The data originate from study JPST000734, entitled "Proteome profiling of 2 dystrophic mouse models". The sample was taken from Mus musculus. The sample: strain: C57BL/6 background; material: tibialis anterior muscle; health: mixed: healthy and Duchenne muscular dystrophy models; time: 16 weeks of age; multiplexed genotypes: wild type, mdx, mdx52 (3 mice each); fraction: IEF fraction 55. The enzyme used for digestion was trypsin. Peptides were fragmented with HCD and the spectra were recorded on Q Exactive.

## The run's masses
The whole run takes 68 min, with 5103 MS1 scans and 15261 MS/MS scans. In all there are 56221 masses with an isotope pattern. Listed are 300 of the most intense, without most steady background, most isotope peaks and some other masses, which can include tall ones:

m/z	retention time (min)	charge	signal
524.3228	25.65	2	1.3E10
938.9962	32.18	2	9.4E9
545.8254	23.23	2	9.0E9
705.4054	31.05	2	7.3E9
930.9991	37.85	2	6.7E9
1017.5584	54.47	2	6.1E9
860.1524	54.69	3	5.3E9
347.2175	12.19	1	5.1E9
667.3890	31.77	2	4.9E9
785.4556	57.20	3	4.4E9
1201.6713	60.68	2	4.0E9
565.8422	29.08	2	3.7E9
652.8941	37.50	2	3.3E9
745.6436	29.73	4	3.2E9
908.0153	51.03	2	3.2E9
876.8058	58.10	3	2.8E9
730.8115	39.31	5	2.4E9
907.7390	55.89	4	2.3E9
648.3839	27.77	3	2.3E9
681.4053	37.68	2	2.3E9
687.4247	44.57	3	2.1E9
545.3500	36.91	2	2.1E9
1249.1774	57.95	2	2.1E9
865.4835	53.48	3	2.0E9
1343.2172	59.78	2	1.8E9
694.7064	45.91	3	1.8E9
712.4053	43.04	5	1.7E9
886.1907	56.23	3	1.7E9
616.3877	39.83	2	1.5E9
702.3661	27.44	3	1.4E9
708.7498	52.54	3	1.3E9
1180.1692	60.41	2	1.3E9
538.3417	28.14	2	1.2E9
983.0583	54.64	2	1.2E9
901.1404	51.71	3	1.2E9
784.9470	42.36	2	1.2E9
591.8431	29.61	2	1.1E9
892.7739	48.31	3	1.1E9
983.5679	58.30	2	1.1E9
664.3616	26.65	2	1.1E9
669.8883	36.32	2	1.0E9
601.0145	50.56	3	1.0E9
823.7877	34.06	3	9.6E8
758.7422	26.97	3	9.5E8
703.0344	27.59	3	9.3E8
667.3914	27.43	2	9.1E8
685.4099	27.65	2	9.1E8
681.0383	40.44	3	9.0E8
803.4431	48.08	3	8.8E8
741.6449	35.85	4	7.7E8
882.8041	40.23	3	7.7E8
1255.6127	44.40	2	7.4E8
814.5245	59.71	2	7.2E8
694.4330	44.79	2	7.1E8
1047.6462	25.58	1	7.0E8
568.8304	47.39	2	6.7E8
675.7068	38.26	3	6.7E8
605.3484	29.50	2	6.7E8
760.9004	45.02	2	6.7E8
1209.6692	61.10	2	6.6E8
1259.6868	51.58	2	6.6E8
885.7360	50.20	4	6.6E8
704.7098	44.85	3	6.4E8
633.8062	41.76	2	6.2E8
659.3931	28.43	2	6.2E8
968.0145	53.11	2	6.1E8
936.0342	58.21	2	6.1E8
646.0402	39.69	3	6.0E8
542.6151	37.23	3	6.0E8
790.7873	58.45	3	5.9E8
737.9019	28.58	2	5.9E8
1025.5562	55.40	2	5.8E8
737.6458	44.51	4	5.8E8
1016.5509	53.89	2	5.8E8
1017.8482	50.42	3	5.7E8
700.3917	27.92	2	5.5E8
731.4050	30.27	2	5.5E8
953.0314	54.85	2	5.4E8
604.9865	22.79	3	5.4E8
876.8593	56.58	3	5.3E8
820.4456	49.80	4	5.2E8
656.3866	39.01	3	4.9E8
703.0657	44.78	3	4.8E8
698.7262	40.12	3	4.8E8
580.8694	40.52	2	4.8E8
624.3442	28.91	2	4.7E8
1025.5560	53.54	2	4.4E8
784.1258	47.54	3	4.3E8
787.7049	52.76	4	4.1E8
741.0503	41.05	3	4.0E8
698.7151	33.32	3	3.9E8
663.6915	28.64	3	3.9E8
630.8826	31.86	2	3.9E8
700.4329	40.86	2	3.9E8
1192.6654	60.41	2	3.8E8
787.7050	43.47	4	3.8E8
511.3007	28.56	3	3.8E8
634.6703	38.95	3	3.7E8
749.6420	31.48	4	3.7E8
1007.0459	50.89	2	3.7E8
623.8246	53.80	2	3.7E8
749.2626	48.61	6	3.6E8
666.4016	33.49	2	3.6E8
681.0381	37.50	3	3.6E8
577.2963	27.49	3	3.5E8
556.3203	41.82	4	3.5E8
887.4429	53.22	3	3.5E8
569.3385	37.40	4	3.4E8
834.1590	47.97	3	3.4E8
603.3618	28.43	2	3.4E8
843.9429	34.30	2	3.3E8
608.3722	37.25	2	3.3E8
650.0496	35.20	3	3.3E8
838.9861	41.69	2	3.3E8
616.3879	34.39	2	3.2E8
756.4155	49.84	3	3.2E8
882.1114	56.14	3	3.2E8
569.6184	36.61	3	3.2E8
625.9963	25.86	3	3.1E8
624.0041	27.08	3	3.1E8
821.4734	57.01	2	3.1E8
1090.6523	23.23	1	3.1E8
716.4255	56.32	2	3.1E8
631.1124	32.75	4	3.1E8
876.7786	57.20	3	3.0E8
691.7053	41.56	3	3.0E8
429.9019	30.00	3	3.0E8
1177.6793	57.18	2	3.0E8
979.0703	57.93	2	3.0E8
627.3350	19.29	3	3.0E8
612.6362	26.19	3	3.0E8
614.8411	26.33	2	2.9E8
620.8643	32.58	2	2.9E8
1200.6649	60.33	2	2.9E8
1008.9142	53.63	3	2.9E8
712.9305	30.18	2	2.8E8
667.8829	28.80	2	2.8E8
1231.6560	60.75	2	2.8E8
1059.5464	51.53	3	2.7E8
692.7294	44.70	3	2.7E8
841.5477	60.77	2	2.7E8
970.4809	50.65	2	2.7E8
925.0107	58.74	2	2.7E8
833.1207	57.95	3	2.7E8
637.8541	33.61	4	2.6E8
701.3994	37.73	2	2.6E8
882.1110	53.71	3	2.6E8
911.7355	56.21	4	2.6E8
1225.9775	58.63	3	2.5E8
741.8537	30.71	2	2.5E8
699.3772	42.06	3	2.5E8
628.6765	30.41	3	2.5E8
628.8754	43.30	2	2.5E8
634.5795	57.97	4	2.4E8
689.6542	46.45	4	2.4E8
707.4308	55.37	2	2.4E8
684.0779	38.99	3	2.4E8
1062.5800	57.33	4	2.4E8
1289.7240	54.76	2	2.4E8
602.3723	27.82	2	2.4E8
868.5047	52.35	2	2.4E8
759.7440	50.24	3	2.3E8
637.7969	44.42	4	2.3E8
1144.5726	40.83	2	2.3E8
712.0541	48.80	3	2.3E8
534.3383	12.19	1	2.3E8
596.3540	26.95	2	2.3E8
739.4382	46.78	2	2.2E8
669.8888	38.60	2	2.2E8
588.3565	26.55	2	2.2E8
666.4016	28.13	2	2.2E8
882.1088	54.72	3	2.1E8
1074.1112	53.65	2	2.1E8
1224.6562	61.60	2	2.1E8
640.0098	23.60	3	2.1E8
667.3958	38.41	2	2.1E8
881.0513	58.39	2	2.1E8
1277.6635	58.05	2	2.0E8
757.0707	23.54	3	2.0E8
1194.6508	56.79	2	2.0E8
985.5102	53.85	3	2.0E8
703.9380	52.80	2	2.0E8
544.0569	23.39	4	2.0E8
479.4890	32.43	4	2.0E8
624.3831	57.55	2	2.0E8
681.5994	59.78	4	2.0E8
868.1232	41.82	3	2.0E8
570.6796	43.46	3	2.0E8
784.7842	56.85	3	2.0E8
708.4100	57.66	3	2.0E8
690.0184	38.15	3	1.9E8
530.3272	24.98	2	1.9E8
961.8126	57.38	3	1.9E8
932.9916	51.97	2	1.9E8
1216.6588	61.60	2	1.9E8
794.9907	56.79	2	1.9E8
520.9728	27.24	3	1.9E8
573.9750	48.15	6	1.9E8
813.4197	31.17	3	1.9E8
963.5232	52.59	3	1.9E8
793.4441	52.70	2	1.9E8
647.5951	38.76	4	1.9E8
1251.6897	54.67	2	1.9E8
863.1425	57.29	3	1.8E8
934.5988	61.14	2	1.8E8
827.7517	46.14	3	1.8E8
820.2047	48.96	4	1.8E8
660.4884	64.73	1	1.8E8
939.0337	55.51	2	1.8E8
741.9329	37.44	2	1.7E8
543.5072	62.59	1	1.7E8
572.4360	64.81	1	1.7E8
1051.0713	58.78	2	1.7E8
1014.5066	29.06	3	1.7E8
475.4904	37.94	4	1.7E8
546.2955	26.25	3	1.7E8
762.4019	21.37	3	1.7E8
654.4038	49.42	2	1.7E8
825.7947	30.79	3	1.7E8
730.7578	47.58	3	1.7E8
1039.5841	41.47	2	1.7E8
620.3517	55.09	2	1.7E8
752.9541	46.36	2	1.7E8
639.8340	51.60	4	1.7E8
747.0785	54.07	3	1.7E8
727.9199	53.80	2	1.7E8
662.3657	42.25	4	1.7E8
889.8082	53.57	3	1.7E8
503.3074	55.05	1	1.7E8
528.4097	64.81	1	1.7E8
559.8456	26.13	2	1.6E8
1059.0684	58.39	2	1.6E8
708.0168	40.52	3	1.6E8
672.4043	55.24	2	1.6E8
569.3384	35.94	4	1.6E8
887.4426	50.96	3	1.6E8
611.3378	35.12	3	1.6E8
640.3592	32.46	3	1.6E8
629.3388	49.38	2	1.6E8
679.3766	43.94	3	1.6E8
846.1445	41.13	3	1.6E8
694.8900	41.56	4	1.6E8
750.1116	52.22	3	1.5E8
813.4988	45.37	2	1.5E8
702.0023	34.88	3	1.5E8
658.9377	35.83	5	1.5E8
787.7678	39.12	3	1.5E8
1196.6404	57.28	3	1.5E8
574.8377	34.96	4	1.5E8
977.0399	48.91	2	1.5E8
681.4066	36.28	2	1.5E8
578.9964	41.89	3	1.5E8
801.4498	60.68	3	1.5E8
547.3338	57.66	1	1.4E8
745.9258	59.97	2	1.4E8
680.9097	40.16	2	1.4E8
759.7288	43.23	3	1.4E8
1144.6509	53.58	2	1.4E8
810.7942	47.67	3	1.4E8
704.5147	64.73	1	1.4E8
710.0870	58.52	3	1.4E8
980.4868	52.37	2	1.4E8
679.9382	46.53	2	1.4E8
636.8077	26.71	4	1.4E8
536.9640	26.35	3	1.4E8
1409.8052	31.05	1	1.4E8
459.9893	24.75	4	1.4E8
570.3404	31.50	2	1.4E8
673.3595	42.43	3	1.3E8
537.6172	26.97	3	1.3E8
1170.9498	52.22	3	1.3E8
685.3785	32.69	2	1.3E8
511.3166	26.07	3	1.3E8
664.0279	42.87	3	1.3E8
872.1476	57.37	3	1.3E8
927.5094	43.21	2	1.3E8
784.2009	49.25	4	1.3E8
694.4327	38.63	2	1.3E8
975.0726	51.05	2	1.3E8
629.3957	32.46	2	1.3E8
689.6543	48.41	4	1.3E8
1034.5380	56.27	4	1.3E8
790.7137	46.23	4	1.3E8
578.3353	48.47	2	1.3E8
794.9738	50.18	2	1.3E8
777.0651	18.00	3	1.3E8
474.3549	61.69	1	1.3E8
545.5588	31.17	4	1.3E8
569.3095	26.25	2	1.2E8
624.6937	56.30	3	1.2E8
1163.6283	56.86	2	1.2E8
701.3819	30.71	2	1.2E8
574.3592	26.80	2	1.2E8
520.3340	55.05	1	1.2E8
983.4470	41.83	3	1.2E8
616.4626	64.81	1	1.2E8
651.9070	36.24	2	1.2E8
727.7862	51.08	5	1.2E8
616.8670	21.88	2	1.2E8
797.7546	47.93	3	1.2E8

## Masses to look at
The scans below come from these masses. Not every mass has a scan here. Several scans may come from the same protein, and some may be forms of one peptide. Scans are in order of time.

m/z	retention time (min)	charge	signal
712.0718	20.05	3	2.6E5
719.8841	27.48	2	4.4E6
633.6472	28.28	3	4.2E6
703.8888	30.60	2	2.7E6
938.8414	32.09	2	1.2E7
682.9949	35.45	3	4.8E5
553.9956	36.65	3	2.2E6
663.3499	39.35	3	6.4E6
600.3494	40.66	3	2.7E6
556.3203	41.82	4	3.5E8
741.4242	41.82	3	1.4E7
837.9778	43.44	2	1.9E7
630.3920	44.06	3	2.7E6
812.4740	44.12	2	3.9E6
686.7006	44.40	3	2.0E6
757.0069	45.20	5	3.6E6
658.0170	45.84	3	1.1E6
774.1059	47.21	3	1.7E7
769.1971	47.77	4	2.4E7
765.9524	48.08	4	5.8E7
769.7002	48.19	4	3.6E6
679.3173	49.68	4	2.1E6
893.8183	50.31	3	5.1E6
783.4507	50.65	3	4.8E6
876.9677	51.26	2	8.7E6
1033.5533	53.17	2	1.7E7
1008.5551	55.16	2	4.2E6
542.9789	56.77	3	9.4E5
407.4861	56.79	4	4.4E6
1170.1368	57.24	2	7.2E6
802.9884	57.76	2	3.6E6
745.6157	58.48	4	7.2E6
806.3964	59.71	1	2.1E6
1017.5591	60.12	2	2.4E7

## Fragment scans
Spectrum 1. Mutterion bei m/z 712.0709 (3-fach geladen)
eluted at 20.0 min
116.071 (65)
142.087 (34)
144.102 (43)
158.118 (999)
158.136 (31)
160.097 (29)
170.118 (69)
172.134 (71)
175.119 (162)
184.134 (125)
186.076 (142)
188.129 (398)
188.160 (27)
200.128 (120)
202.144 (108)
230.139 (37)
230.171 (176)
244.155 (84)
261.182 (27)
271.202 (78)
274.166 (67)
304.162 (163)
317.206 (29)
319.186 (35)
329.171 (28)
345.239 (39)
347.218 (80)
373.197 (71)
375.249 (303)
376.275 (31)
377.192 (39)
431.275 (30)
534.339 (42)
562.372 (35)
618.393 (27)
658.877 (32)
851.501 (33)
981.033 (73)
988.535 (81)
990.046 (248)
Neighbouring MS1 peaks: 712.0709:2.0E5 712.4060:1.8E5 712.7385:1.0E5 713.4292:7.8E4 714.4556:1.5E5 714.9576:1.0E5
ID: no peptide assigned

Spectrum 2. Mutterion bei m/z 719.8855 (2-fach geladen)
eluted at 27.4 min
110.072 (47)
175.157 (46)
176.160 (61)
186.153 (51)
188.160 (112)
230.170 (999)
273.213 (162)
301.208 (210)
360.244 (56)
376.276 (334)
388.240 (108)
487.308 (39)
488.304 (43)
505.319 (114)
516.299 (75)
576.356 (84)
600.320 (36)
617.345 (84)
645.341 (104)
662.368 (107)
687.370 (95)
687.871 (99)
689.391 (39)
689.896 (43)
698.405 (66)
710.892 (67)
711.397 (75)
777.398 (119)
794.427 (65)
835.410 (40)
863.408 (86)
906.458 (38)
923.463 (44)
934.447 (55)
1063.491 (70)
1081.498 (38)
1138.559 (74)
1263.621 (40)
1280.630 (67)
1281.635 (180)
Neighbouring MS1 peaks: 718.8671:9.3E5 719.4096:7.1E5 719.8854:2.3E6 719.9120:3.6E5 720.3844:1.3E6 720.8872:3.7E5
ID: (tmt)-ASQEW(diox)AEK(tmt) [high]
Assignments: tag ion = 230.170; a1 = 273.213; b1 = 301.208; a2 = 360.244; y1 = 376.276; b2 = 388.240; y2-H2O = 487.308; a3 = 488.304; y2 = 505.319; b3 = 516.299; y3 = 576.356; a4 = 617.345; b4 = 645.341; y4-NH3 = 777.398; y4 = 794.427; a5 = 835.410; b5 = 863.408; a6 = 906.458; y5 = 923.463; b6 = 934.447; b7 = 1063.491; y7 = 1138.559

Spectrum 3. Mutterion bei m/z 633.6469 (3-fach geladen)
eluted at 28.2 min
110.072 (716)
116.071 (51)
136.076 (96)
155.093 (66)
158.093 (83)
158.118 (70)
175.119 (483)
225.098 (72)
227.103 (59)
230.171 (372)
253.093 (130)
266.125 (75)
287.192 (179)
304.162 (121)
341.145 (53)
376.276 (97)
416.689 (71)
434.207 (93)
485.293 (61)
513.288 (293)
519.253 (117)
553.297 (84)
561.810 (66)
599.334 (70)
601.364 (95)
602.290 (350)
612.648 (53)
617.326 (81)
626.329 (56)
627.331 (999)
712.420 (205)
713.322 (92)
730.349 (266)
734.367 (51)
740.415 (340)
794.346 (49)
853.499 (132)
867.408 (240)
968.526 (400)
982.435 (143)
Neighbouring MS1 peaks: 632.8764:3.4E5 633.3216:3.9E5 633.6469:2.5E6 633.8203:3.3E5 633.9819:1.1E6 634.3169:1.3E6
ID: (tmt)-GPENLLDHQM(ox)NTER [very high]
Assignments: imm H = 110.072; y1-NH3 = 158.093; y1 = 175.119; internal-DH-CO = 225.098; internal-PE = 227.103; tag ion = 230.171; internal-DH = 253.093; internal-HQ = 266.125; b1 = 287.192; y2 = 304.162; internal-PEN = 341.145; a3 = 485.293; b3 = 513.288; y4 = 519.253; b8^2+ = 553.297; a4 = 599.334; y5-CH4SO = 602.290; b9^2+ = 617.326; b4 = 627.331; a5 = 712.420; y6-CH4SO = 730.349; b5 = 740.415; y6 = 794.346; b6 = 853.499; y7-CH4SO = 867.408; b7 = 968.526; y8-CH4SO = 982.435

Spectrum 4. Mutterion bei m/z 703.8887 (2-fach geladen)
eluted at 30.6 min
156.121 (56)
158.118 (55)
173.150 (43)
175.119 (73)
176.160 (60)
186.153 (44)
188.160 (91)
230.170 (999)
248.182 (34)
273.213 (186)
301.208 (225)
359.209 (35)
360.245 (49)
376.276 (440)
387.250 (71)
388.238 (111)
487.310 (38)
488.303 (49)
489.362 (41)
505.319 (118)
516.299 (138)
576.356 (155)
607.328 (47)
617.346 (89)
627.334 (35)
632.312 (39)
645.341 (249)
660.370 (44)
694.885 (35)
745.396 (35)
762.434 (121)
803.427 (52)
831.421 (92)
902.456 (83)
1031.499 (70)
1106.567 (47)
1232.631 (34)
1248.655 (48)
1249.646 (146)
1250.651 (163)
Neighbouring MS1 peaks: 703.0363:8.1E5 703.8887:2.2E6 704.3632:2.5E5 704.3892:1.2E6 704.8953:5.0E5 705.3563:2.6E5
Against scan 2, the neutral mass is about 31.99 Da lighter. Recurring here: that scan's b1, b2, b3, b4, y1, y2 and y3. Moved by the same mass: scan 2's b5 to 831.421, b6 to 902.456, b7 to 1031.499, y4 to 762.434, y7 to 1106.567.
ID: (tmt)-ASQEWAEK(tmt) [very high]
Assignments: tag ion = 230.170; a1 = 273.213; b1 = 301.208; a2 = 360.245; y1 = 376.276; b2 = 388.238; y2-H2O = 487.310; a3 = 488.303; y2 = 505.319; b3 = 516.299; y3 = 576.356; a4 = 617.346; b4-H2O = 627.334; b4 = 645.341; prec-H2O^2+ = 694.885; y4 = 762.434; a5 = 803.427; b5 = 831.421; b6 = 902.456; b7 = 1031.499; y7 = 1106.567

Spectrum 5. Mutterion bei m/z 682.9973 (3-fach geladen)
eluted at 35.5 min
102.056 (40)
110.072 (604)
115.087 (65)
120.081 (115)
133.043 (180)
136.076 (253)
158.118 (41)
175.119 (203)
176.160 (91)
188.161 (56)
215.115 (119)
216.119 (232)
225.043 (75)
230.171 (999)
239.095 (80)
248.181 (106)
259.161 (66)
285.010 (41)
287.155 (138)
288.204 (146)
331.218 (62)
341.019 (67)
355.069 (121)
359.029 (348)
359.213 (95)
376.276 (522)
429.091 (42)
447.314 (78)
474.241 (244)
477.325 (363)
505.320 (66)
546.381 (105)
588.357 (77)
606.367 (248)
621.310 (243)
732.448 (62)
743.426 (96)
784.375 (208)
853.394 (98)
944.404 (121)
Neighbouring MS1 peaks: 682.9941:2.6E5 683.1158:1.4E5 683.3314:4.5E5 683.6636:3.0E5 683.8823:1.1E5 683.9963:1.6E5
ID: (tmt)-EDFYC(cam)VTC(cam)HETK(tmt) [very high]
Assignments: imm E = 102.056; imm H = 110.072; imm F = 120.081; imm C(cam) = 133.043; imm Y = 136.076; tag ion = 230.171; a1 = 331.218; b1 = 359.213; y1 = 376.276; b2 = 474.241; y2 = 477.325; y3-H2O = 588.357; y3 = 606.367; b3 = 621.310; y4 = 743.426; b4 = 784.375; b5 = 944.404

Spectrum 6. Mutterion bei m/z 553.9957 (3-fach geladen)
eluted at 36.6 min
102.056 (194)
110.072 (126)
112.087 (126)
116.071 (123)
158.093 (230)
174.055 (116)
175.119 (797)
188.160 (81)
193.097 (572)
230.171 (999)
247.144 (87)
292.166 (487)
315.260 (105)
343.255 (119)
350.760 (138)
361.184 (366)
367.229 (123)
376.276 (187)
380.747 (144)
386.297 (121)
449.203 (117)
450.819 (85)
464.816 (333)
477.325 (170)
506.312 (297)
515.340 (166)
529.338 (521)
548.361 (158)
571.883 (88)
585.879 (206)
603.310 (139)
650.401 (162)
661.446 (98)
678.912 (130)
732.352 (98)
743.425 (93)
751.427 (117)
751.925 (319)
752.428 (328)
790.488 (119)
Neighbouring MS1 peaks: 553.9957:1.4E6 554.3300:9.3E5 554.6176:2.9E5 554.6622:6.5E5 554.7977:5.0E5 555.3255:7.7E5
ID: (tmt)-LK(tmt)VEELEGER [very high]
Assignments: imm E = 102.056; imm R-NH3 = 112.087; y1-NH3 = 158.093; y1 = 175.119; tag ion = 230.171; a1 = 315.260; b1 = 343.255; b2^2+ = 350.760; y3 = 361.184; b4^2+ = 464.816; b5^2+ = 529.338; b6^2+ = 585.879; y5 = 603.310; b7^2+ = 650.401; b8^2+ = 678.912; y6 = 732.352; b9^2+ = 743.425

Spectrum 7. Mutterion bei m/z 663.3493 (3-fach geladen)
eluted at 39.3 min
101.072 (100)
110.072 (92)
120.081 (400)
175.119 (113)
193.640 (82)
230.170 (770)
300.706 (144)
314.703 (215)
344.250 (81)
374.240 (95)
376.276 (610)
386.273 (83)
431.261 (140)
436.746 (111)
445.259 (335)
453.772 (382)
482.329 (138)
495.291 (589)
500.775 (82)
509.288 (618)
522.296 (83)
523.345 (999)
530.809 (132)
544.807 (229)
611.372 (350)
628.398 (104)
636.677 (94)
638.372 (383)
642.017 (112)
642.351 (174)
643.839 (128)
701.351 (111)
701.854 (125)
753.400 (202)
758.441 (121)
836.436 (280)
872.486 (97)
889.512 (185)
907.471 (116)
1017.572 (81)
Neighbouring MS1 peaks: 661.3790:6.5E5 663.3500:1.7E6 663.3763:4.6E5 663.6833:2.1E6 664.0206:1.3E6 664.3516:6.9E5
ID: (tmt)-RLEFNQAM(ox)DDFK(tmt) [very high]
Assignments: imm Q = 101.072; imm F = 120.081; b1^2+ = 193.640; tag ion = 230.170; b3^2+ = 314.703; y1 = 376.276; b1 = 386.273; b5-NH3^2+ = 436.746; b5^2+ = 445.259; b2-NH3 = 482.329; b6-NH3^2+ = 500.775; b6^2+ = 509.288; y2 = 523.345; b7^2+ = 544.807; b3-NH3 = 611.372; b3 = 628.398; y3 = 638.372; prec-CH4SO^3+ = 642.017; prec-CH4SO^3+ M+1 = 642.351; y4 = 753.400; b4-NH3 = 758.441; y5-CH4SO = 836.436; b5-NH3 = 872.486; b5 = 889.512; y6-CH4SO = 907.471; b6 = 1017.572

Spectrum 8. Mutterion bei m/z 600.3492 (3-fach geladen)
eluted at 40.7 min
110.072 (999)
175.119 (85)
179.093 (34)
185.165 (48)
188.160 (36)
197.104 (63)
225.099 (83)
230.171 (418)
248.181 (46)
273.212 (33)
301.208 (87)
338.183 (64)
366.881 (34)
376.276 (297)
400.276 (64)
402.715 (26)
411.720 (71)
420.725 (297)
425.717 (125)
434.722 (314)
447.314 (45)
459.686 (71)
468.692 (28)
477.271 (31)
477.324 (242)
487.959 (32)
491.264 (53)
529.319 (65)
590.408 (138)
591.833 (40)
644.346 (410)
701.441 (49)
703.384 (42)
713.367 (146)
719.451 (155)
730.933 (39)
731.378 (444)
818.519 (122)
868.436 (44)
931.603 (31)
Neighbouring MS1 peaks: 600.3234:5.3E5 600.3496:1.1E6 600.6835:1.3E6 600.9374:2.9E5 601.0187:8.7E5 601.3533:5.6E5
ID: (tmt)-AVEDSHLVELTK(tmt) [very high]
Assignments: imm H = 110.072; internal-SH-CO = 197.104; internal-SH = 225.099; tag ion = 230.171; a1 = 273.212; b1 = 301.208; internal-SHL = 338.183; y1 = 376.276; b2 = 400.276; b6-H2O^2+ = 425.717; b6^2+ = 434.722; y2 = 477.324; b7^2+ = 491.264; b3 = 529.319; y3 = 590.408; b4 = 644.346; y4-H2O = 701.441; b11-H2O^2+ = 703.384; b5-H2O = 713.367; y4 = 719.451; b5 = 731.378; y5 = 818.519; b6 = 868.436; y6 = 931.603

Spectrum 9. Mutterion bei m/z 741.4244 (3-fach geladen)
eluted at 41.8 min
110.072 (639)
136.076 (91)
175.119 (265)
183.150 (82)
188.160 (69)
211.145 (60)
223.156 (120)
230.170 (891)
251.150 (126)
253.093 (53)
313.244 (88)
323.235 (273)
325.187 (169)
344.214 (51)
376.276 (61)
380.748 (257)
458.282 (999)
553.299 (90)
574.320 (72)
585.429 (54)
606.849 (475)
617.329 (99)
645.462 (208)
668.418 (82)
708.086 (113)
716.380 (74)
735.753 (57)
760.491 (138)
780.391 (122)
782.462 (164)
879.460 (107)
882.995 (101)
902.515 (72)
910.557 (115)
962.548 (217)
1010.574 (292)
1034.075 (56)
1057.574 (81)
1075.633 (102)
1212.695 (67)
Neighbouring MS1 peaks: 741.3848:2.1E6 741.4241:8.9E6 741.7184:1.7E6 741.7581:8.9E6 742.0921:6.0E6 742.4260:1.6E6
ID: (tmt)-K(succ)PLNIDHLSDDK(tmt)LR [high]
Assignments: imm H = 110.072; y1 = 175.119; internal-PL-CO = 183.150; internal-PL = 211.145; internal-HL-CO = 223.156; tag ion = 230.170; internal-HL = 251.150; internal-DH = 253.093; y3^2+ = 323.235; internal-PLN = 325.187; y4^2+ = 380.748; b1 = 458.282; internal-PLNID = 553.299; b7^2+ = 574.320; y8^2+ = 606.849; y3 = 645.462; b3 = 668.418; prec-NH3^3+ = 735.753; y4 = 760.491; b4 = 782.462; y13^2+ = 882.995; y6 = 962.548; b6 = 1010.574; y7 = 1075.633; y8 = 1212.695

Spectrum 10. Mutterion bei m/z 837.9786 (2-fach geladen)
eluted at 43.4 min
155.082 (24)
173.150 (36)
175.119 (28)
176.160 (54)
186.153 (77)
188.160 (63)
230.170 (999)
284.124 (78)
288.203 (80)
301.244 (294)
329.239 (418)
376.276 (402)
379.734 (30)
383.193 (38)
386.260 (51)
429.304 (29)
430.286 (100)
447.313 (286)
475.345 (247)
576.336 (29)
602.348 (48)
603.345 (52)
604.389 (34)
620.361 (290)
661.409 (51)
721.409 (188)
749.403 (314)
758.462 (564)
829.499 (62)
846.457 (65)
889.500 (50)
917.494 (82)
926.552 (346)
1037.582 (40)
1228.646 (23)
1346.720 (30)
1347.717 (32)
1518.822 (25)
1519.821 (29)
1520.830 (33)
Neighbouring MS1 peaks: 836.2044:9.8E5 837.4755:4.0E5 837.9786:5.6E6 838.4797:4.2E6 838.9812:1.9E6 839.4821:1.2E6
ID: (tmt)-VTW(kyn)EPAPGEVK(tmt) [high]
Assignments: internal-PG = 155.082; tag ion = 230.170; internal-PGE = 284.124; a1 = 301.244; b1 = 329.239; y1 = 376.276; y5^2+ = 379.734; internal-PGEV = 383.193; b2 = 430.286; y2 = 475.345; b3-H2O = 602.348; y3 = 604.389; b3 = 620.361; y4 = 661.409; a4 = 721.409; b4 = 749.403; y5 = 758.462; y6 = 829.499; b5 = 846.457; a6 = 889.500; b6 = 917.494; y7 = 926.552; y8-H2O = 1037.582; y9-NH3 = 1228.646; y10 = 1346.720; y10 M+1 = 1347.717

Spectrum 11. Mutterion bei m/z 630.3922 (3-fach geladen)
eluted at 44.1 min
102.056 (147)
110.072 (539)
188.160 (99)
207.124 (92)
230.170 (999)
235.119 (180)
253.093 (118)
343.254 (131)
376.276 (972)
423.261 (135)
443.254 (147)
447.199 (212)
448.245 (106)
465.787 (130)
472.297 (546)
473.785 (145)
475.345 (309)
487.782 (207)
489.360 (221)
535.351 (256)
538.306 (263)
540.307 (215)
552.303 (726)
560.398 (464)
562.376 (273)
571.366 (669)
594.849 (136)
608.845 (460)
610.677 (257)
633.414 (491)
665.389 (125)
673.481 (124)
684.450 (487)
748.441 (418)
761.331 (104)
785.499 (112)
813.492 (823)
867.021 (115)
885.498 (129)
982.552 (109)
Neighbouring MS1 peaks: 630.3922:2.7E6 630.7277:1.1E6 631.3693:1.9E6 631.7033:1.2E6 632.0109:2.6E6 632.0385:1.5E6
ID: (tmt)-K(tmt)EEEELIALK(tmt) [very high]
Assignments: imm E = 102.056; tag ion = 230.170; y1 = 376.276; b3^2+ = 423.261; b4^2+ = 487.782; y2 = 489.360; b5^2+ = 552.303; y3 = 560.398; b6^2+ = 608.845; b7^2+ = 665.389; y4 = 673.481; b9-H2O^2+ = 748.441
Another precursor seems to contribute: (tmt)-LEVLEPPHDASVK(tmt) (3+, m/z 631.37): b2 = 472.297; y2 = 475.345; y3 = 562.376; b3 = 571.366; y4 = 633.414; b4 = 684.450; b5 = 813.492; y6 = 885.498; y7 = 982.552

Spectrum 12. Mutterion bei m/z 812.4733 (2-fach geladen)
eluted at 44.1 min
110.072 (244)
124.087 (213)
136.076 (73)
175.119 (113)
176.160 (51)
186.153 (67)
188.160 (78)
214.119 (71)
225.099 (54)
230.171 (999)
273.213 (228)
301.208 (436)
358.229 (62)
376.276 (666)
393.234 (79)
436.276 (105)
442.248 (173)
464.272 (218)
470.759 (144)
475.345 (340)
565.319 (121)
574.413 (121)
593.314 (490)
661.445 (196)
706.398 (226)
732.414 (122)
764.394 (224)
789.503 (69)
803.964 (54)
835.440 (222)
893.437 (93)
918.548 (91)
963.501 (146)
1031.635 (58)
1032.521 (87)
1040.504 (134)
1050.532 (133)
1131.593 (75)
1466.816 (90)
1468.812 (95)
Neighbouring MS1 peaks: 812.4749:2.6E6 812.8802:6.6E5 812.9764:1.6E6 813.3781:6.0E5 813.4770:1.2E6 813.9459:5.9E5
ID: (tmt)-AYELEQSVVK(tmt) [very high]
Assignments: imm Y = 136.076; tag ion = 230.171; a1 = 273.213; b1 = 301.208; y1 = 376.276; a2 = 436.276; b2 = 464.272; y2 = 475.345; a3 = 565.319; y3 = 574.413; b3 = 593.314; y4 = 661.445; b4 = 706.398; y5 = 789.503; prec-NH3^2+ = 803.964; b5 = 835.440; y6 = 918.548; b6 = 963.501; y7 = 1031.635; b7-H2O = 1032.521; b7 = 1050.532; b8-H2O = 1131.593

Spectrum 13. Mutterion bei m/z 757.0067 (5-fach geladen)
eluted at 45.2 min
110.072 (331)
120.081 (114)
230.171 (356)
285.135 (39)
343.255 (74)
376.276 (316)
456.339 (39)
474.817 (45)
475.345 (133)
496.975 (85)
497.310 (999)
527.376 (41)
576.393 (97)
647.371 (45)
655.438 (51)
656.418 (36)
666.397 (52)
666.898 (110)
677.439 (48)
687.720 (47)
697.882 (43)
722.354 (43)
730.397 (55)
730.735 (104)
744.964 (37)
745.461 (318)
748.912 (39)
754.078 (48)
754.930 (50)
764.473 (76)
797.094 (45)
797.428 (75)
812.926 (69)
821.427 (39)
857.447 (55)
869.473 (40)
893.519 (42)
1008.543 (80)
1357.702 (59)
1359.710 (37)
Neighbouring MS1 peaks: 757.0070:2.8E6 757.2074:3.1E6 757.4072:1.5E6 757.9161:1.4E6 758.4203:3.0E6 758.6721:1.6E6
ID: (tmt)-WK(tmt)K(tmt)PFDPENTEEAEFHVDESTTVK(tmt) via the M+1 peak [high]
Assignments: imm H = 110.072; imm F = 120.081; tag ion = 230.171; internal-FH = 285.135; y1 = 376.276; y2 = 475.345; b6^3+ = 497.310; y3 = 576.393; y4 = 677.439; b12^3+ = 730.397; b12^3+ M+1 = 730.735; b6^2+ = 745.461; b13^3+ = 754.078; y5 = 764.473; b14^3+ = 797.094; b14^3+ M+1 = 797.428; y6 = 893.519; y7 = 1008.543

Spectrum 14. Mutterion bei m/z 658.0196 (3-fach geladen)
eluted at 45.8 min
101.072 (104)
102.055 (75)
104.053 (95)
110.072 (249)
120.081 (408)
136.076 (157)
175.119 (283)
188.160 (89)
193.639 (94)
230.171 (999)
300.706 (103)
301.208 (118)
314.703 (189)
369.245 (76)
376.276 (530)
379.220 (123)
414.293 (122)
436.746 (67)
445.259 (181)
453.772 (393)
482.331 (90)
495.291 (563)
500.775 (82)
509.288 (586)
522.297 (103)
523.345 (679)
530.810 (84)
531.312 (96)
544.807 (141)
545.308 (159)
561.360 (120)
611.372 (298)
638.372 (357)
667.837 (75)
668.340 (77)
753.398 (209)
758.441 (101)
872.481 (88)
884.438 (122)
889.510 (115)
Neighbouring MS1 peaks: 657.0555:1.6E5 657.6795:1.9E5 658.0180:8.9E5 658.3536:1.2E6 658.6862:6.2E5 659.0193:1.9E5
Against scan 7, this peptide measures about 15.99 Da lighter. The peaks in common include scan 7's b5, b5^2+, b6^2+, b7^2+, y1, y2, y3 and y4.
ID: (tmt)-RLEFNQAMDDFK(tmt) [very high]
Assignments: imm Q = 101.072; imm E = 102.055; imm M = 104.053; imm F = 120.081; b1^2+ = 193.639; tag ion = 230.171; b3^2+ = 314.703; y1 = 376.276; b5-NH3^2+ = 436.746; b5^2+ = 445.259; b2-NH3 = 482.331; b6-NH3^2+ = 500.775; b6^2+ = 509.288; y2 = 523.345; b7^2+ = 544.807; b7^2+ M+1 = 545.308; b3-NH3 = 611.372; y3 = 638.372; b9^2+ = 667.837; b9^2+ M+1 = 668.340; y4 = 753.398; b4-NH3 = 758.441; b5-NH3 = 872.481; y5 = 884.438; b5 = 889.510

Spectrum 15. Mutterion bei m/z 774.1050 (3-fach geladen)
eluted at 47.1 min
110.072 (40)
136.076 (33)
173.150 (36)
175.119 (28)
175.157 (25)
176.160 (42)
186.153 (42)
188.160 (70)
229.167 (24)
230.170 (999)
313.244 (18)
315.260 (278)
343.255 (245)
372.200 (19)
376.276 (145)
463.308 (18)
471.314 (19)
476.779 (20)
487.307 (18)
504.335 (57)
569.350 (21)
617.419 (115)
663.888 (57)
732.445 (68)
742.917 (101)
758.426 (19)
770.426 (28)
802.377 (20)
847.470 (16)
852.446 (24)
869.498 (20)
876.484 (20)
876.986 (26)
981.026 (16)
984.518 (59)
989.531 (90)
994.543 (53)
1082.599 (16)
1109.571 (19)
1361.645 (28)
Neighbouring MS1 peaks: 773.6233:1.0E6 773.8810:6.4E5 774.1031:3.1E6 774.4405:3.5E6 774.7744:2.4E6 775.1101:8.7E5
ID: (tmt)-IPEGEK(tmt)VDFDDIQK(tmt) [very high]
Assignments: tag ion = 230.170; a1 = 315.260; b1 = 343.255; y1 = 376.276; y2-NH3 = 487.307; y2 = 504.335; b3 = 569.350; y3 = 617.419; b8^2+ = 663.888; y4 = 732.445; internal-PEGEK(tmt) = 770.426; y5 = 847.470; b11^2+ = 852.446; internal-PEGEK(tmt)V = 869.498; y11^2+ = 876.484; y11^2+ M+1 = 876.986; y13-NH3^2+ = 981.026; y13^2+ = 989.531; y6 = 994.543; y7 = 1109.571

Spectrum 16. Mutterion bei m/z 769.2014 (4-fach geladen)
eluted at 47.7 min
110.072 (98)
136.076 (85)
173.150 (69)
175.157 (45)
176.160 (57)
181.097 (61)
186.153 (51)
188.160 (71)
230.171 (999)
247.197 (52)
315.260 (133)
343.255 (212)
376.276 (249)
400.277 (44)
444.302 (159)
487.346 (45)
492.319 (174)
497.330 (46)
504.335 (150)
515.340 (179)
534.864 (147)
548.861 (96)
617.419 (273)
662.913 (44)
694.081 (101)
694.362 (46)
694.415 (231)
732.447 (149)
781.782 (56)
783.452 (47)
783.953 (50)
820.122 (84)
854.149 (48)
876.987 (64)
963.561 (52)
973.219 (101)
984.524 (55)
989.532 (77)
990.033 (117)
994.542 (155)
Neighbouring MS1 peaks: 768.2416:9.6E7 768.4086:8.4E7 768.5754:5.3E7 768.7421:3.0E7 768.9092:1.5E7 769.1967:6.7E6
ID: (tmt)-LTAPK(tmt)IPE(me)GEK(tmt)VDFDDIQK(tmt) [very low] / (tmt)-LTAPK(tmt)IPEGE(me)K(tmt)VDFDDIQK(tmt) [very low]
Assignments (first sequence): tag ion = 230.171; a1 = 315.260; b1 = 343.255; y1 = 376.276; b2 = 444.302; a3 = 487.346; b3-H2O = 497.330; y2 = 504.335; b3 = 515.340; y3 = 617.419; y4 = 732.447; y9^2+ = 783.452; y9^2+ M+1 = 783.953; y6 = 994.542

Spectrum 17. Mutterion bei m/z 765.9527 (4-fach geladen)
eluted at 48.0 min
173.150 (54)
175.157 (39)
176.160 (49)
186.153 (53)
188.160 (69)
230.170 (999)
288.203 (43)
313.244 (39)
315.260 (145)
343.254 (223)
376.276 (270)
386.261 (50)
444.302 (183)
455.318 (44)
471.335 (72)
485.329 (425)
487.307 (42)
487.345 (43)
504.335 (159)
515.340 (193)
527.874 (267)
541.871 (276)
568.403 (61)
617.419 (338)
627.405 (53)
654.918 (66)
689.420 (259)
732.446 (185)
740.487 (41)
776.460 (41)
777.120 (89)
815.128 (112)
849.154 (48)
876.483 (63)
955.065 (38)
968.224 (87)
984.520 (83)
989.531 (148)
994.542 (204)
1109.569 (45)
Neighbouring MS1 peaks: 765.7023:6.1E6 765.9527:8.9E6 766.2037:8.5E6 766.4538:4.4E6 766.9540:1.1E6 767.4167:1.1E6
ID: (tmt)-LTAPK(tmt)IPEGEK(tmt)VDFDDIQK(tmt) via the M+1 peak [very high]
Assignments: tag ion = 230.170; a1 = 315.260; b1 = 343.254; y1 = 376.276; b2 = 444.302; internal-PK(tmt) = 455.318; b5^2+ = 485.329; y2-NH3 = 487.307; a3 = 487.345; y2 = 504.335; b3 = 515.340; b6^2+ = 541.871; internal-PK(tmt)I = 568.403; y3 = 617.419; internal-TAPK(tmt) = 627.405; b8^2+ = 654.918; b13^3+ = 689.420; y4 = 732.446; b16^3+ = 815.128; y16^3+ = 849.154; y11^2+ = 876.483; y13^2+ = 989.531; y6 = 994.542; y7 = 1109.569

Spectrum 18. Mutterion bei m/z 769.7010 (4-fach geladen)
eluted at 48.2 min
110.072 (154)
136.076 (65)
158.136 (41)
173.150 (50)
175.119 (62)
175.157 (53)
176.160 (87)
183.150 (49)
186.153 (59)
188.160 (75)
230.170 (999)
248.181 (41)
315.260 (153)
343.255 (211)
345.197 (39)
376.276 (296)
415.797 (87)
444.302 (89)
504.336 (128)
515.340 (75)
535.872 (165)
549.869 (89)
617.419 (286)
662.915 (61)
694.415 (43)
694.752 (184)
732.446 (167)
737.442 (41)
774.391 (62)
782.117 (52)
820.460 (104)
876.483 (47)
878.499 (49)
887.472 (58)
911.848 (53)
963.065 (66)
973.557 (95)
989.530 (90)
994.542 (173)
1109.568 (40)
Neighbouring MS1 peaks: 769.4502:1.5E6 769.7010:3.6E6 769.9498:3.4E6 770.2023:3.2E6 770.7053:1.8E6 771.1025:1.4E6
Compared with scan 15, the neutral mass is about 755.48 Da heavier. Shared peaks include scan 15's y1, y2, y3, y4, y6, y7, y11^2+ and y13^2+.
ID: (tmt)-LTAP(ox)K(tmt)IPEGEK(tmt)VDFDDIQK(tmt) [moderate]
Assignments: tag ion = 230.170; a1 = 315.260; b1 = 343.255; y1 = 376.276; b2 = 444.302; y2 = 504.336; b3 = 515.340; b6^2+ = 549.869; y3 = 617.419; b8^2+ = 662.915; b13^3+ = 694.752; y4 = 732.446; b15^3+ = 782.117; b16^3+ = 820.460; y11^2+ = 876.483; y18^3+ = 911.848; y13^2+ = 989.530; y6 = 994.542; y7 = 1109.568

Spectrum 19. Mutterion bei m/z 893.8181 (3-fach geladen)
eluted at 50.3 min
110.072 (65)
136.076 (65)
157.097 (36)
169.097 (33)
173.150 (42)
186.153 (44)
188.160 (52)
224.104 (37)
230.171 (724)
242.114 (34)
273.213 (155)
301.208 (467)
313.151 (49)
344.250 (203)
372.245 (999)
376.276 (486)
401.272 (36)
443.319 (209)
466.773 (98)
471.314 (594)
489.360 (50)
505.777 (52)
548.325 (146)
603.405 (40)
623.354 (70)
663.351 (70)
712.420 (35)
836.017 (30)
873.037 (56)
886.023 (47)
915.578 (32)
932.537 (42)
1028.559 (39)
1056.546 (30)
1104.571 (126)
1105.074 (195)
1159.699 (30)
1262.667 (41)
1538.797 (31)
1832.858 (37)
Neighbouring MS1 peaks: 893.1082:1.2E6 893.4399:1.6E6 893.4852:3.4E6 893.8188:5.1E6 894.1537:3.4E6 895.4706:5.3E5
ID: (tmt)-AAVPSGASTGIYEALELRDGDK(tmt) via the M+1 peak [low]
Assignments: imm Y = 136.076; internal-PSG-H2O = 224.104; tag ion = 230.171; internal-PSG = 242.114; a1 = 273.213; b1 = 301.208; internal-PSGA = 313.151; a2 = 344.250; b2 = 372.245; y1 = 376.276; a3 = 443.319; y6^2+ = 466.773; b3 = 471.314; y3 = 548.325; y9^2+ = 623.354; y4 = 663.351; b6 = 712.420; y6 = 932.537; b10 = 1028.559; y19^2+ = 1104.571; y19^2+ M+1 = 1105.074

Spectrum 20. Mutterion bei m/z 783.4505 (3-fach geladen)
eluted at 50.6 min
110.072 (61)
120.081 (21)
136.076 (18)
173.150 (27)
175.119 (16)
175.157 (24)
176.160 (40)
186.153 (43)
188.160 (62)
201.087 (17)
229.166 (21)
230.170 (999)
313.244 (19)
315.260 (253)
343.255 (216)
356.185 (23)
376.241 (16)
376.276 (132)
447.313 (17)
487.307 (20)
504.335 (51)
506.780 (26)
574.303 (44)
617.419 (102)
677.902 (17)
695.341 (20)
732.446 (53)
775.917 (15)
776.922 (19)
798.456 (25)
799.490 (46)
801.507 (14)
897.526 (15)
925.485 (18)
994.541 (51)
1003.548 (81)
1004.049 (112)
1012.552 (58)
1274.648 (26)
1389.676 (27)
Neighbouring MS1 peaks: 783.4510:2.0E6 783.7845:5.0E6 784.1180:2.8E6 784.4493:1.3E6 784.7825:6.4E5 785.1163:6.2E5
ID: (tmt)-IPE(me)GE(me)K(tmt)VDFDDIQK(tmt) [very low] / (tmt)-IPE(me)GEK(tmt)VD(me)FDDIQK(tmt) [very low] / (tmt)-IPEGE(me)K(tmt)VD(me)FDDIQK(tmt) [very low]
Assignments (first sequence): imm F = 120.081; tag ion = 230.170; a1 = 315.260; b1 = 343.255; y1 = 376.276; y2-NH3 = 487.307; y2 = 504.335; y3 = 617.419; b8^2+ = 677.902; y4 = 732.446; internal-PE(me)GE(me)K(tmt) = 798.456; internal-PE(me)GE(me)K(tmt)V = 897.526; y6 = 994.541; y13^2+ = 1003.548; y13^2+ M+1 = 1004.049

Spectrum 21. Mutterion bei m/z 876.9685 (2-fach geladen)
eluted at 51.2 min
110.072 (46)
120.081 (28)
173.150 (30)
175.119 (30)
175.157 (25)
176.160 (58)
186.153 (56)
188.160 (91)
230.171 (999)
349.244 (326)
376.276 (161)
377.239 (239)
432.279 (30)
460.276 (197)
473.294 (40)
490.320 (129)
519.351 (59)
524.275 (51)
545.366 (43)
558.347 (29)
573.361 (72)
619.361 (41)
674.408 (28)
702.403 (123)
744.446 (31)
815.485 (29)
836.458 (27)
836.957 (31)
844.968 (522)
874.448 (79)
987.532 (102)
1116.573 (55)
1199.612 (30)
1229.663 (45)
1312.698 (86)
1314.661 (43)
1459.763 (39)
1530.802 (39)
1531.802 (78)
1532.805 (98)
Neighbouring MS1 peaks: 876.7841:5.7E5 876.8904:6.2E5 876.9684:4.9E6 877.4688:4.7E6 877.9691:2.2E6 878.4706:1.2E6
ID: (tmt)-FM(ox)IELDGT(-h2o)ENK(tmt) [low] / (tmt)-FM(ox)IELD(-h2o)GTENK(tmt) [very low]
Assignments (first sequence): imm F = 120.081; tag ion = 230.171; a1 = 349.244; y1 = 376.276; b1 = 377.239; b2-CH4SO = 460.276; y2-NH3 = 473.294; y2 = 490.320; b2 = 524.275; b3-CH4SO = 573.361; y3 = 619.361; y4 = 702.403; b5-CH4SO = 815.485; prec-CH4SO^2+ = 844.968; y6 = 874.448; y7 = 987.532; y8 = 1116.573; b9-CH4SO = 1199.612; y9 = 1229.663; y10-CH4SO = 1312.698

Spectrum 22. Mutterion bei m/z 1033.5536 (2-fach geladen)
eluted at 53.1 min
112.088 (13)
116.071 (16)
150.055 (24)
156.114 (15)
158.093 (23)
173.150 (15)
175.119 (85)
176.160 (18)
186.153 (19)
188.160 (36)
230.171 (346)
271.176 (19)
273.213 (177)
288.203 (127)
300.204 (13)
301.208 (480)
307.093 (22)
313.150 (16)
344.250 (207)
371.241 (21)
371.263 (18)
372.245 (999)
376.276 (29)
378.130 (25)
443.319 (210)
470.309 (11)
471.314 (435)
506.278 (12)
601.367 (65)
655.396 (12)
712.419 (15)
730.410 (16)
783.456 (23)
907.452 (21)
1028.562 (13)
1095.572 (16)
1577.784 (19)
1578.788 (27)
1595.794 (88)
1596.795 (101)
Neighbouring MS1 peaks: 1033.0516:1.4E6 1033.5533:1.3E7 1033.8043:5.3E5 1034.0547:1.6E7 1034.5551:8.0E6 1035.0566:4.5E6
ID: unidentified

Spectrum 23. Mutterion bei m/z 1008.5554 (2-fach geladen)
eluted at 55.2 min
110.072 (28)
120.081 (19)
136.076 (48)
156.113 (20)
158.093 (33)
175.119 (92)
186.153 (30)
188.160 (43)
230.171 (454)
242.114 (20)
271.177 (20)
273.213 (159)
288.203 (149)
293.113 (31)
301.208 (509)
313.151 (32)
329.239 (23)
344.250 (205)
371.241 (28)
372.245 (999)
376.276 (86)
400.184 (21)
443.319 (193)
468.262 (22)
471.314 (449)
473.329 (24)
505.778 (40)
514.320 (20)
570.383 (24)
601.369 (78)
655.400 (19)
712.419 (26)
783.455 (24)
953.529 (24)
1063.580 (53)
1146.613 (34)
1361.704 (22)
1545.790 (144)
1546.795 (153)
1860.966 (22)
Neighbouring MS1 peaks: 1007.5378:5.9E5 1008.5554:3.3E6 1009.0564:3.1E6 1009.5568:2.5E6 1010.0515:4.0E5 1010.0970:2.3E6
ID: (tmt)-AAVPSGAST(-h2o)GIYEALELR [moderate] / (tmt)-AAVPSGAS(-h2o)TGIYEALELR [very low]
Assignments (first sequence): imm Y = 136.076; y1-NH3 = 158.093; y1 = 175.119; tag ion = 230.171; internal-PSG = 242.114; y2-NH3 = 271.177; a1 = 273.213; y2 = 288.203; internal-YE = 293.113; b1 = 301.208; internal-PSGA = 313.151; a2 = 344.250; b2 = 372.245; internal-PSGAS = 400.184; a3 = 443.319; b3 = 471.314; y5 = 601.369; b5 = 655.400; b6 = 712.419; b7 = 783.455; b9 = 953.529; y9 = 1063.580; y10 = 1146.613; y13 = 1361.704; y15 = 1545.790; y15 M+1 = 1546.795

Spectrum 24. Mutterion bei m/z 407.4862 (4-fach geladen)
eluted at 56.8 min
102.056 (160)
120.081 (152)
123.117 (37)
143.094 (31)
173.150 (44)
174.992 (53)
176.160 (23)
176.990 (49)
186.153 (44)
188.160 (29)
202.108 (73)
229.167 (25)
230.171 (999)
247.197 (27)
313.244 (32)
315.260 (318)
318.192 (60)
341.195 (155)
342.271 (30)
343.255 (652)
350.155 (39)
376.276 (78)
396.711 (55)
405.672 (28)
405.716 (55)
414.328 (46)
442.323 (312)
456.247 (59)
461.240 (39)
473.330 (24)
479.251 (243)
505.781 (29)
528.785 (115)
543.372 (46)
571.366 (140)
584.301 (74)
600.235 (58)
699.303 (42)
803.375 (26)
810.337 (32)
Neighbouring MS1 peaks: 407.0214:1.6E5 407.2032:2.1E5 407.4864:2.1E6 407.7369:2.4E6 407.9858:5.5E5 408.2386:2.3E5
ID: (tmt)-IVEVFEIGPK(tmt) with a calcium ion in place of two protons (+37.947 Da) (unlocalised) [high]
Assignments: imm E = 102.056; imm F = 120.081; tag ion = 230.171; a1 = 315.260; b1 = 343.255; y1 = 376.276; y5-H2O^2+ = 396.711; y5^2+ = 405.716; a2 = 414.328; b2 = 442.323; y2 = 473.330; y6^2+ = 479.251; y7^2+ = 528.785; a3 = 543.372; b3 = 571.366; y8-H2O^2+ = 584.301

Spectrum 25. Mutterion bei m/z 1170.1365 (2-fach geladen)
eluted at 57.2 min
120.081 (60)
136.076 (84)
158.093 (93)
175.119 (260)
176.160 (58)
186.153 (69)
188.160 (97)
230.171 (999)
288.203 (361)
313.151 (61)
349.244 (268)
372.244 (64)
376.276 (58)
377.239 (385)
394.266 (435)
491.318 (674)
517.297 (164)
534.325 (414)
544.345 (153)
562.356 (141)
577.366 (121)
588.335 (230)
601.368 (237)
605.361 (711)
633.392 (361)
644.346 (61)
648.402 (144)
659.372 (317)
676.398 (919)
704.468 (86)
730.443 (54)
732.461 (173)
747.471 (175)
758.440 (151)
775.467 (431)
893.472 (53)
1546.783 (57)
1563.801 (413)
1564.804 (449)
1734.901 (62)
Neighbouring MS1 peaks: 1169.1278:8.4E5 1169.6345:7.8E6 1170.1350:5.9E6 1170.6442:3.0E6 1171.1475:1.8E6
ID: (tmt)-FRAAVPSGASTGIYEALELR via the M+2 peak [high]
Assignments: imm F = 120.081; imm Y = 136.076; y1-NH3 = 158.093; y1 = 175.119; tag ion = 230.171; y2 = 288.203; internal-PSGA = 313.151; a1 = 349.244; b1 = 377.239; y5 = 601.368; y7 = 893.472; y15-NH3 = 1546.783; y15 = 1563.801; y15 M+1 = 1564.804

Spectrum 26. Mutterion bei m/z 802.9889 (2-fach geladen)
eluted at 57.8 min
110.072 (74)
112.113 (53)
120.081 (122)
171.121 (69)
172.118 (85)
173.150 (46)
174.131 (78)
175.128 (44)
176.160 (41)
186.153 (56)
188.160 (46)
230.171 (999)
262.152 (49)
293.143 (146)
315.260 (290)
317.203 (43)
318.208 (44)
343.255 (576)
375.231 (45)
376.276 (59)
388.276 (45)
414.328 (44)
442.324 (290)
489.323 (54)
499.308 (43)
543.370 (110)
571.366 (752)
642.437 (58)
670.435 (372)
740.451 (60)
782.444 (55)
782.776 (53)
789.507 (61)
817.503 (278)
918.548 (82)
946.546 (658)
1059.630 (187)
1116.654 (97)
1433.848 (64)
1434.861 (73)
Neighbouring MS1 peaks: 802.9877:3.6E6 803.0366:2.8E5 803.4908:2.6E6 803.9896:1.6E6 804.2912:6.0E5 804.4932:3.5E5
Compared with scan 24, the neutral mass is about 21.95 Da lighter. Shared peaks include that scan's b1, b2, b3 and y1.
ID: (tmt)-IVEVFEIGP(ox)K(tmt) [high]
Assignments: imm F = 120.081; tag ion = 230.171; a1 = 315.260; b1 = 343.255; y1 = 376.276; a2 = 414.328; b2 = 442.324; y2 = 489.323; a3 = 543.370; b3 = 571.366; a4 = 642.437; b4 = 670.435; a5 = 789.507; b5 = 817.503; a6 = 918.548; b6 = 946.546; b7 = 1059.630; b8 = 1116.654

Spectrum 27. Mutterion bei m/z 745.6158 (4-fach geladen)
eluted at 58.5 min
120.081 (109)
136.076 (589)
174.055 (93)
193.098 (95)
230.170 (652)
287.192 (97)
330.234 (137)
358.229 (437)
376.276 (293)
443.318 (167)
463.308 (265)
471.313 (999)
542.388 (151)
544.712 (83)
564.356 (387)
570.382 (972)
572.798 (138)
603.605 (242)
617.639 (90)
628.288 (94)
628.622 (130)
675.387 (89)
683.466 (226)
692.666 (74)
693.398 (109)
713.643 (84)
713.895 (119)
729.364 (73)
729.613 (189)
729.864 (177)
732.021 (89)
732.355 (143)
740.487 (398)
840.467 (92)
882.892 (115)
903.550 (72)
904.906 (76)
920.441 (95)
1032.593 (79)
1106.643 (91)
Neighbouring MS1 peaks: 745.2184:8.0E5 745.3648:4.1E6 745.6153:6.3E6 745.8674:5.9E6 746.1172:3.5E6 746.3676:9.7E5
ID: none found

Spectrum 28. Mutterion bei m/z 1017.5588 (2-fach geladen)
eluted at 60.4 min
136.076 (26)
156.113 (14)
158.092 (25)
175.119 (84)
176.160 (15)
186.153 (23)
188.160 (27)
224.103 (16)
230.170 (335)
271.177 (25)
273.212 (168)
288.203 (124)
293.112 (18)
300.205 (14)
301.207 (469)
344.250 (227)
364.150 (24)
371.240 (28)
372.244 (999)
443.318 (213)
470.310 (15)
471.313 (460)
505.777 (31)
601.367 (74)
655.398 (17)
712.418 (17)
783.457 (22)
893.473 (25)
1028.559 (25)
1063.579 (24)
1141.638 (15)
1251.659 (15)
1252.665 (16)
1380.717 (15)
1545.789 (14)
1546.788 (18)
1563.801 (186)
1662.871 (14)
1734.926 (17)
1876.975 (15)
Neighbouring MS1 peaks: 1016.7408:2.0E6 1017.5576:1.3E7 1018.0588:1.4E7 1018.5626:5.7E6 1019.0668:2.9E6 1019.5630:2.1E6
ID: (tmt)-AAVPSGASTGIYEALELR [very high]
Assignments: imm Y = 136.076; y1-NH3 = 158.092; y1 = 175.119; tag ion = 230.170; y2-NH3 = 271.177; a1 = 273.212; y2 = 288.203; internal-YE = 293.112; b1 = 301.207; a2 = 344.250; internal-YEA = 364.150; b2 = 372.244; a3 = 443.318; b3 = 471.313; y5 = 601.367; b5 = 655.398; b6 = 712.418; b7 = 783.457; y7 = 893.473; b10 = 1028.559; y9 = 1063.579; b11 = 1141.638; y11 = 1251.659; y11 M+1 = 1252.665; y15-H2O = 1545.789; y15-NH3 = 1546.788; y15 = 1563.801; y16 = 1662.871

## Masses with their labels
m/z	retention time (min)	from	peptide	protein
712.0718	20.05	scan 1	unknown	-
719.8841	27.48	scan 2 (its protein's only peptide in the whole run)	(tmt)-ASQEW(diox)AEK(tmt)	Numa1 (rests on one peptide)
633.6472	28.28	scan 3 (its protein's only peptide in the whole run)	(tmt)-GPENLLDHQM(ox)NTER	Mia2 (rests on one peptide)
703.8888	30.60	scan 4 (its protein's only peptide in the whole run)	(tmt)-ASQEWAEK(tmt)	Numa1 (rests on one peptide)
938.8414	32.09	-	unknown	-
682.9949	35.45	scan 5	(tmt)-EDFYC(cam)VTC(cam)HETK(tmt)	Fhl1
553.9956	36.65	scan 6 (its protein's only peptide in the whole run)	(tmt)-LK(tmt)VEELEGER	Mad1l1 (rests on one peptide)
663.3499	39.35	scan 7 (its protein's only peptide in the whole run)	(tmt)-RLEFNQAM(ox)DDFK(tmt)	Cuedc1 (rests on one peptide)
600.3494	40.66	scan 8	(tmt)-AVEDSHLVELTK(tmt)	Phka1
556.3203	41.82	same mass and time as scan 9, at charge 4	(tmt)-K(succ)PLNIDHLSDDK(tmt)LR	Tnnt3
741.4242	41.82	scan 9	(tmt)-K(succ)PLNIDHLSDDK(tmt)LR	Tnnt3
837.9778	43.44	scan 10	(tmt)-VTW(kyn)EPAPGEVK(tmt)	Col12a1
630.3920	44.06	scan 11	(tmt)-K(tmt)EEEELIALK(tmt)	Tnnt3 (or a close relative)
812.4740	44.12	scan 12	(tmt)-AYELEQSVVK(tmt)	Phka1
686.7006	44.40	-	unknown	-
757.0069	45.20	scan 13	(tmt)-WK(tmt)K(tmt)PFDPENTEEAEFHVDESTTVK(tmt) via the M+1 peak	Serpina1a (or a close relative)
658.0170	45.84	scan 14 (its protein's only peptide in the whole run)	(tmt)-RLEFNQAMDDFK(tmt)	Cuedc1 (rests on one peptide)
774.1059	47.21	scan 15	(tmt)-IPEGEK(tmt)VDFDDIQK(tmt)	Tnnt3
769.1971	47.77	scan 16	(tmt)-LTAPK(tmt)IPE(me)GEK(tmt)VDFDDIQK(tmt) (only a guess)	Tnnt3, if the peptide is right
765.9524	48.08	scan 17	(tmt)-LTAPK(tmt)IPEGEK(tmt)VDFDDIQK(tmt) via the M+1 peak	Tnnt3
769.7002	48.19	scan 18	(tmt)-LTAP(ox)K(tmt)IPEGEK(tmt)VDFDDIQK(tmt) (uncertain)	Tnnt3, if the peptide is right
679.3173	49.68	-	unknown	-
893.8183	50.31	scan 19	(tmt)-AAVPSGASTGIYEALELRDGDK(tmt) via the M+1 peak (only a guess)	Eno3 (or a close relative), if the peptide is right
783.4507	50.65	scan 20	(tmt)-IPE(me)GE(me)K(tmt)VDFDDIQK(tmt) (only a guess)	Tnnt3, if the peptide is right
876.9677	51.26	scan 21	(tmt)-FM(ox)IELDGT(-h2o)ENK(tmt) (site uncertain)	Eno3
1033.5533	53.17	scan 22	unknown	-
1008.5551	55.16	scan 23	(tmt)-AAVPSGAST(-h2o)GIYEALELR (site uncertain)	Eno3 (or a close relative)
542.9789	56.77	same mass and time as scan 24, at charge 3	(tmt)-IVEVFEIGPK(tmt) with a calcium ion in place of two protons (+37.947 Da); the site is not settled	Col12a1
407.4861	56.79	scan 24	(tmt)-IVEVFEIGPK(tmt) + a calcium ion in place of two protons (+37.947 Da) (site open)	Col12a1
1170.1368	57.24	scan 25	(tmt)-FRAAVPSGASTGIYEALELR via the M+2 peak	Eno3 (or a close relative)
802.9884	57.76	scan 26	(tmt)-IVEVFEIGP(ox)K(tmt)	Col12a1
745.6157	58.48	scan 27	unknown	-
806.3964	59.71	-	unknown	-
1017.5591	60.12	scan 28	(tmt)-AAVPSGASTGIYEALELR	Eno3 (or a close relative)

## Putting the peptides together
- Scans 8 and 12: 2 peptides of Phosphorylase b kinase regulatory subunit alpha, skeletal muscle isoform (Phka1, P18826). These scans cover residues 74-83 and 269-280 of its 1241 residues.
- Scans 9, 11, 15 and 17: 4 peptides of Troponin T, fast skeletal muscle (Tnnt3, Q9QZ47). These scans cover residues 57-75, 98-107 and 198-211 of its 272 residues. 1 of the peptides could also come from a close relative. Scans 16, 18 and 20 may belong here too.
- Scans 10, 24 and 26: 2 peptides of Collagen alpha-1(XII) chain (Col12a1, Q60847). These scans cover residues 1105-1115 and 1225-1234 of its 3120 residues.
- Scans 21, 23, 25 and 28: 3 peptides of Beta-enolase (Eno3, P21550). These scans cover residues 31-50 and 93-103 of its 434 residues. 2 of the peptides could also come from a close relative. Scan 19 may belong here too.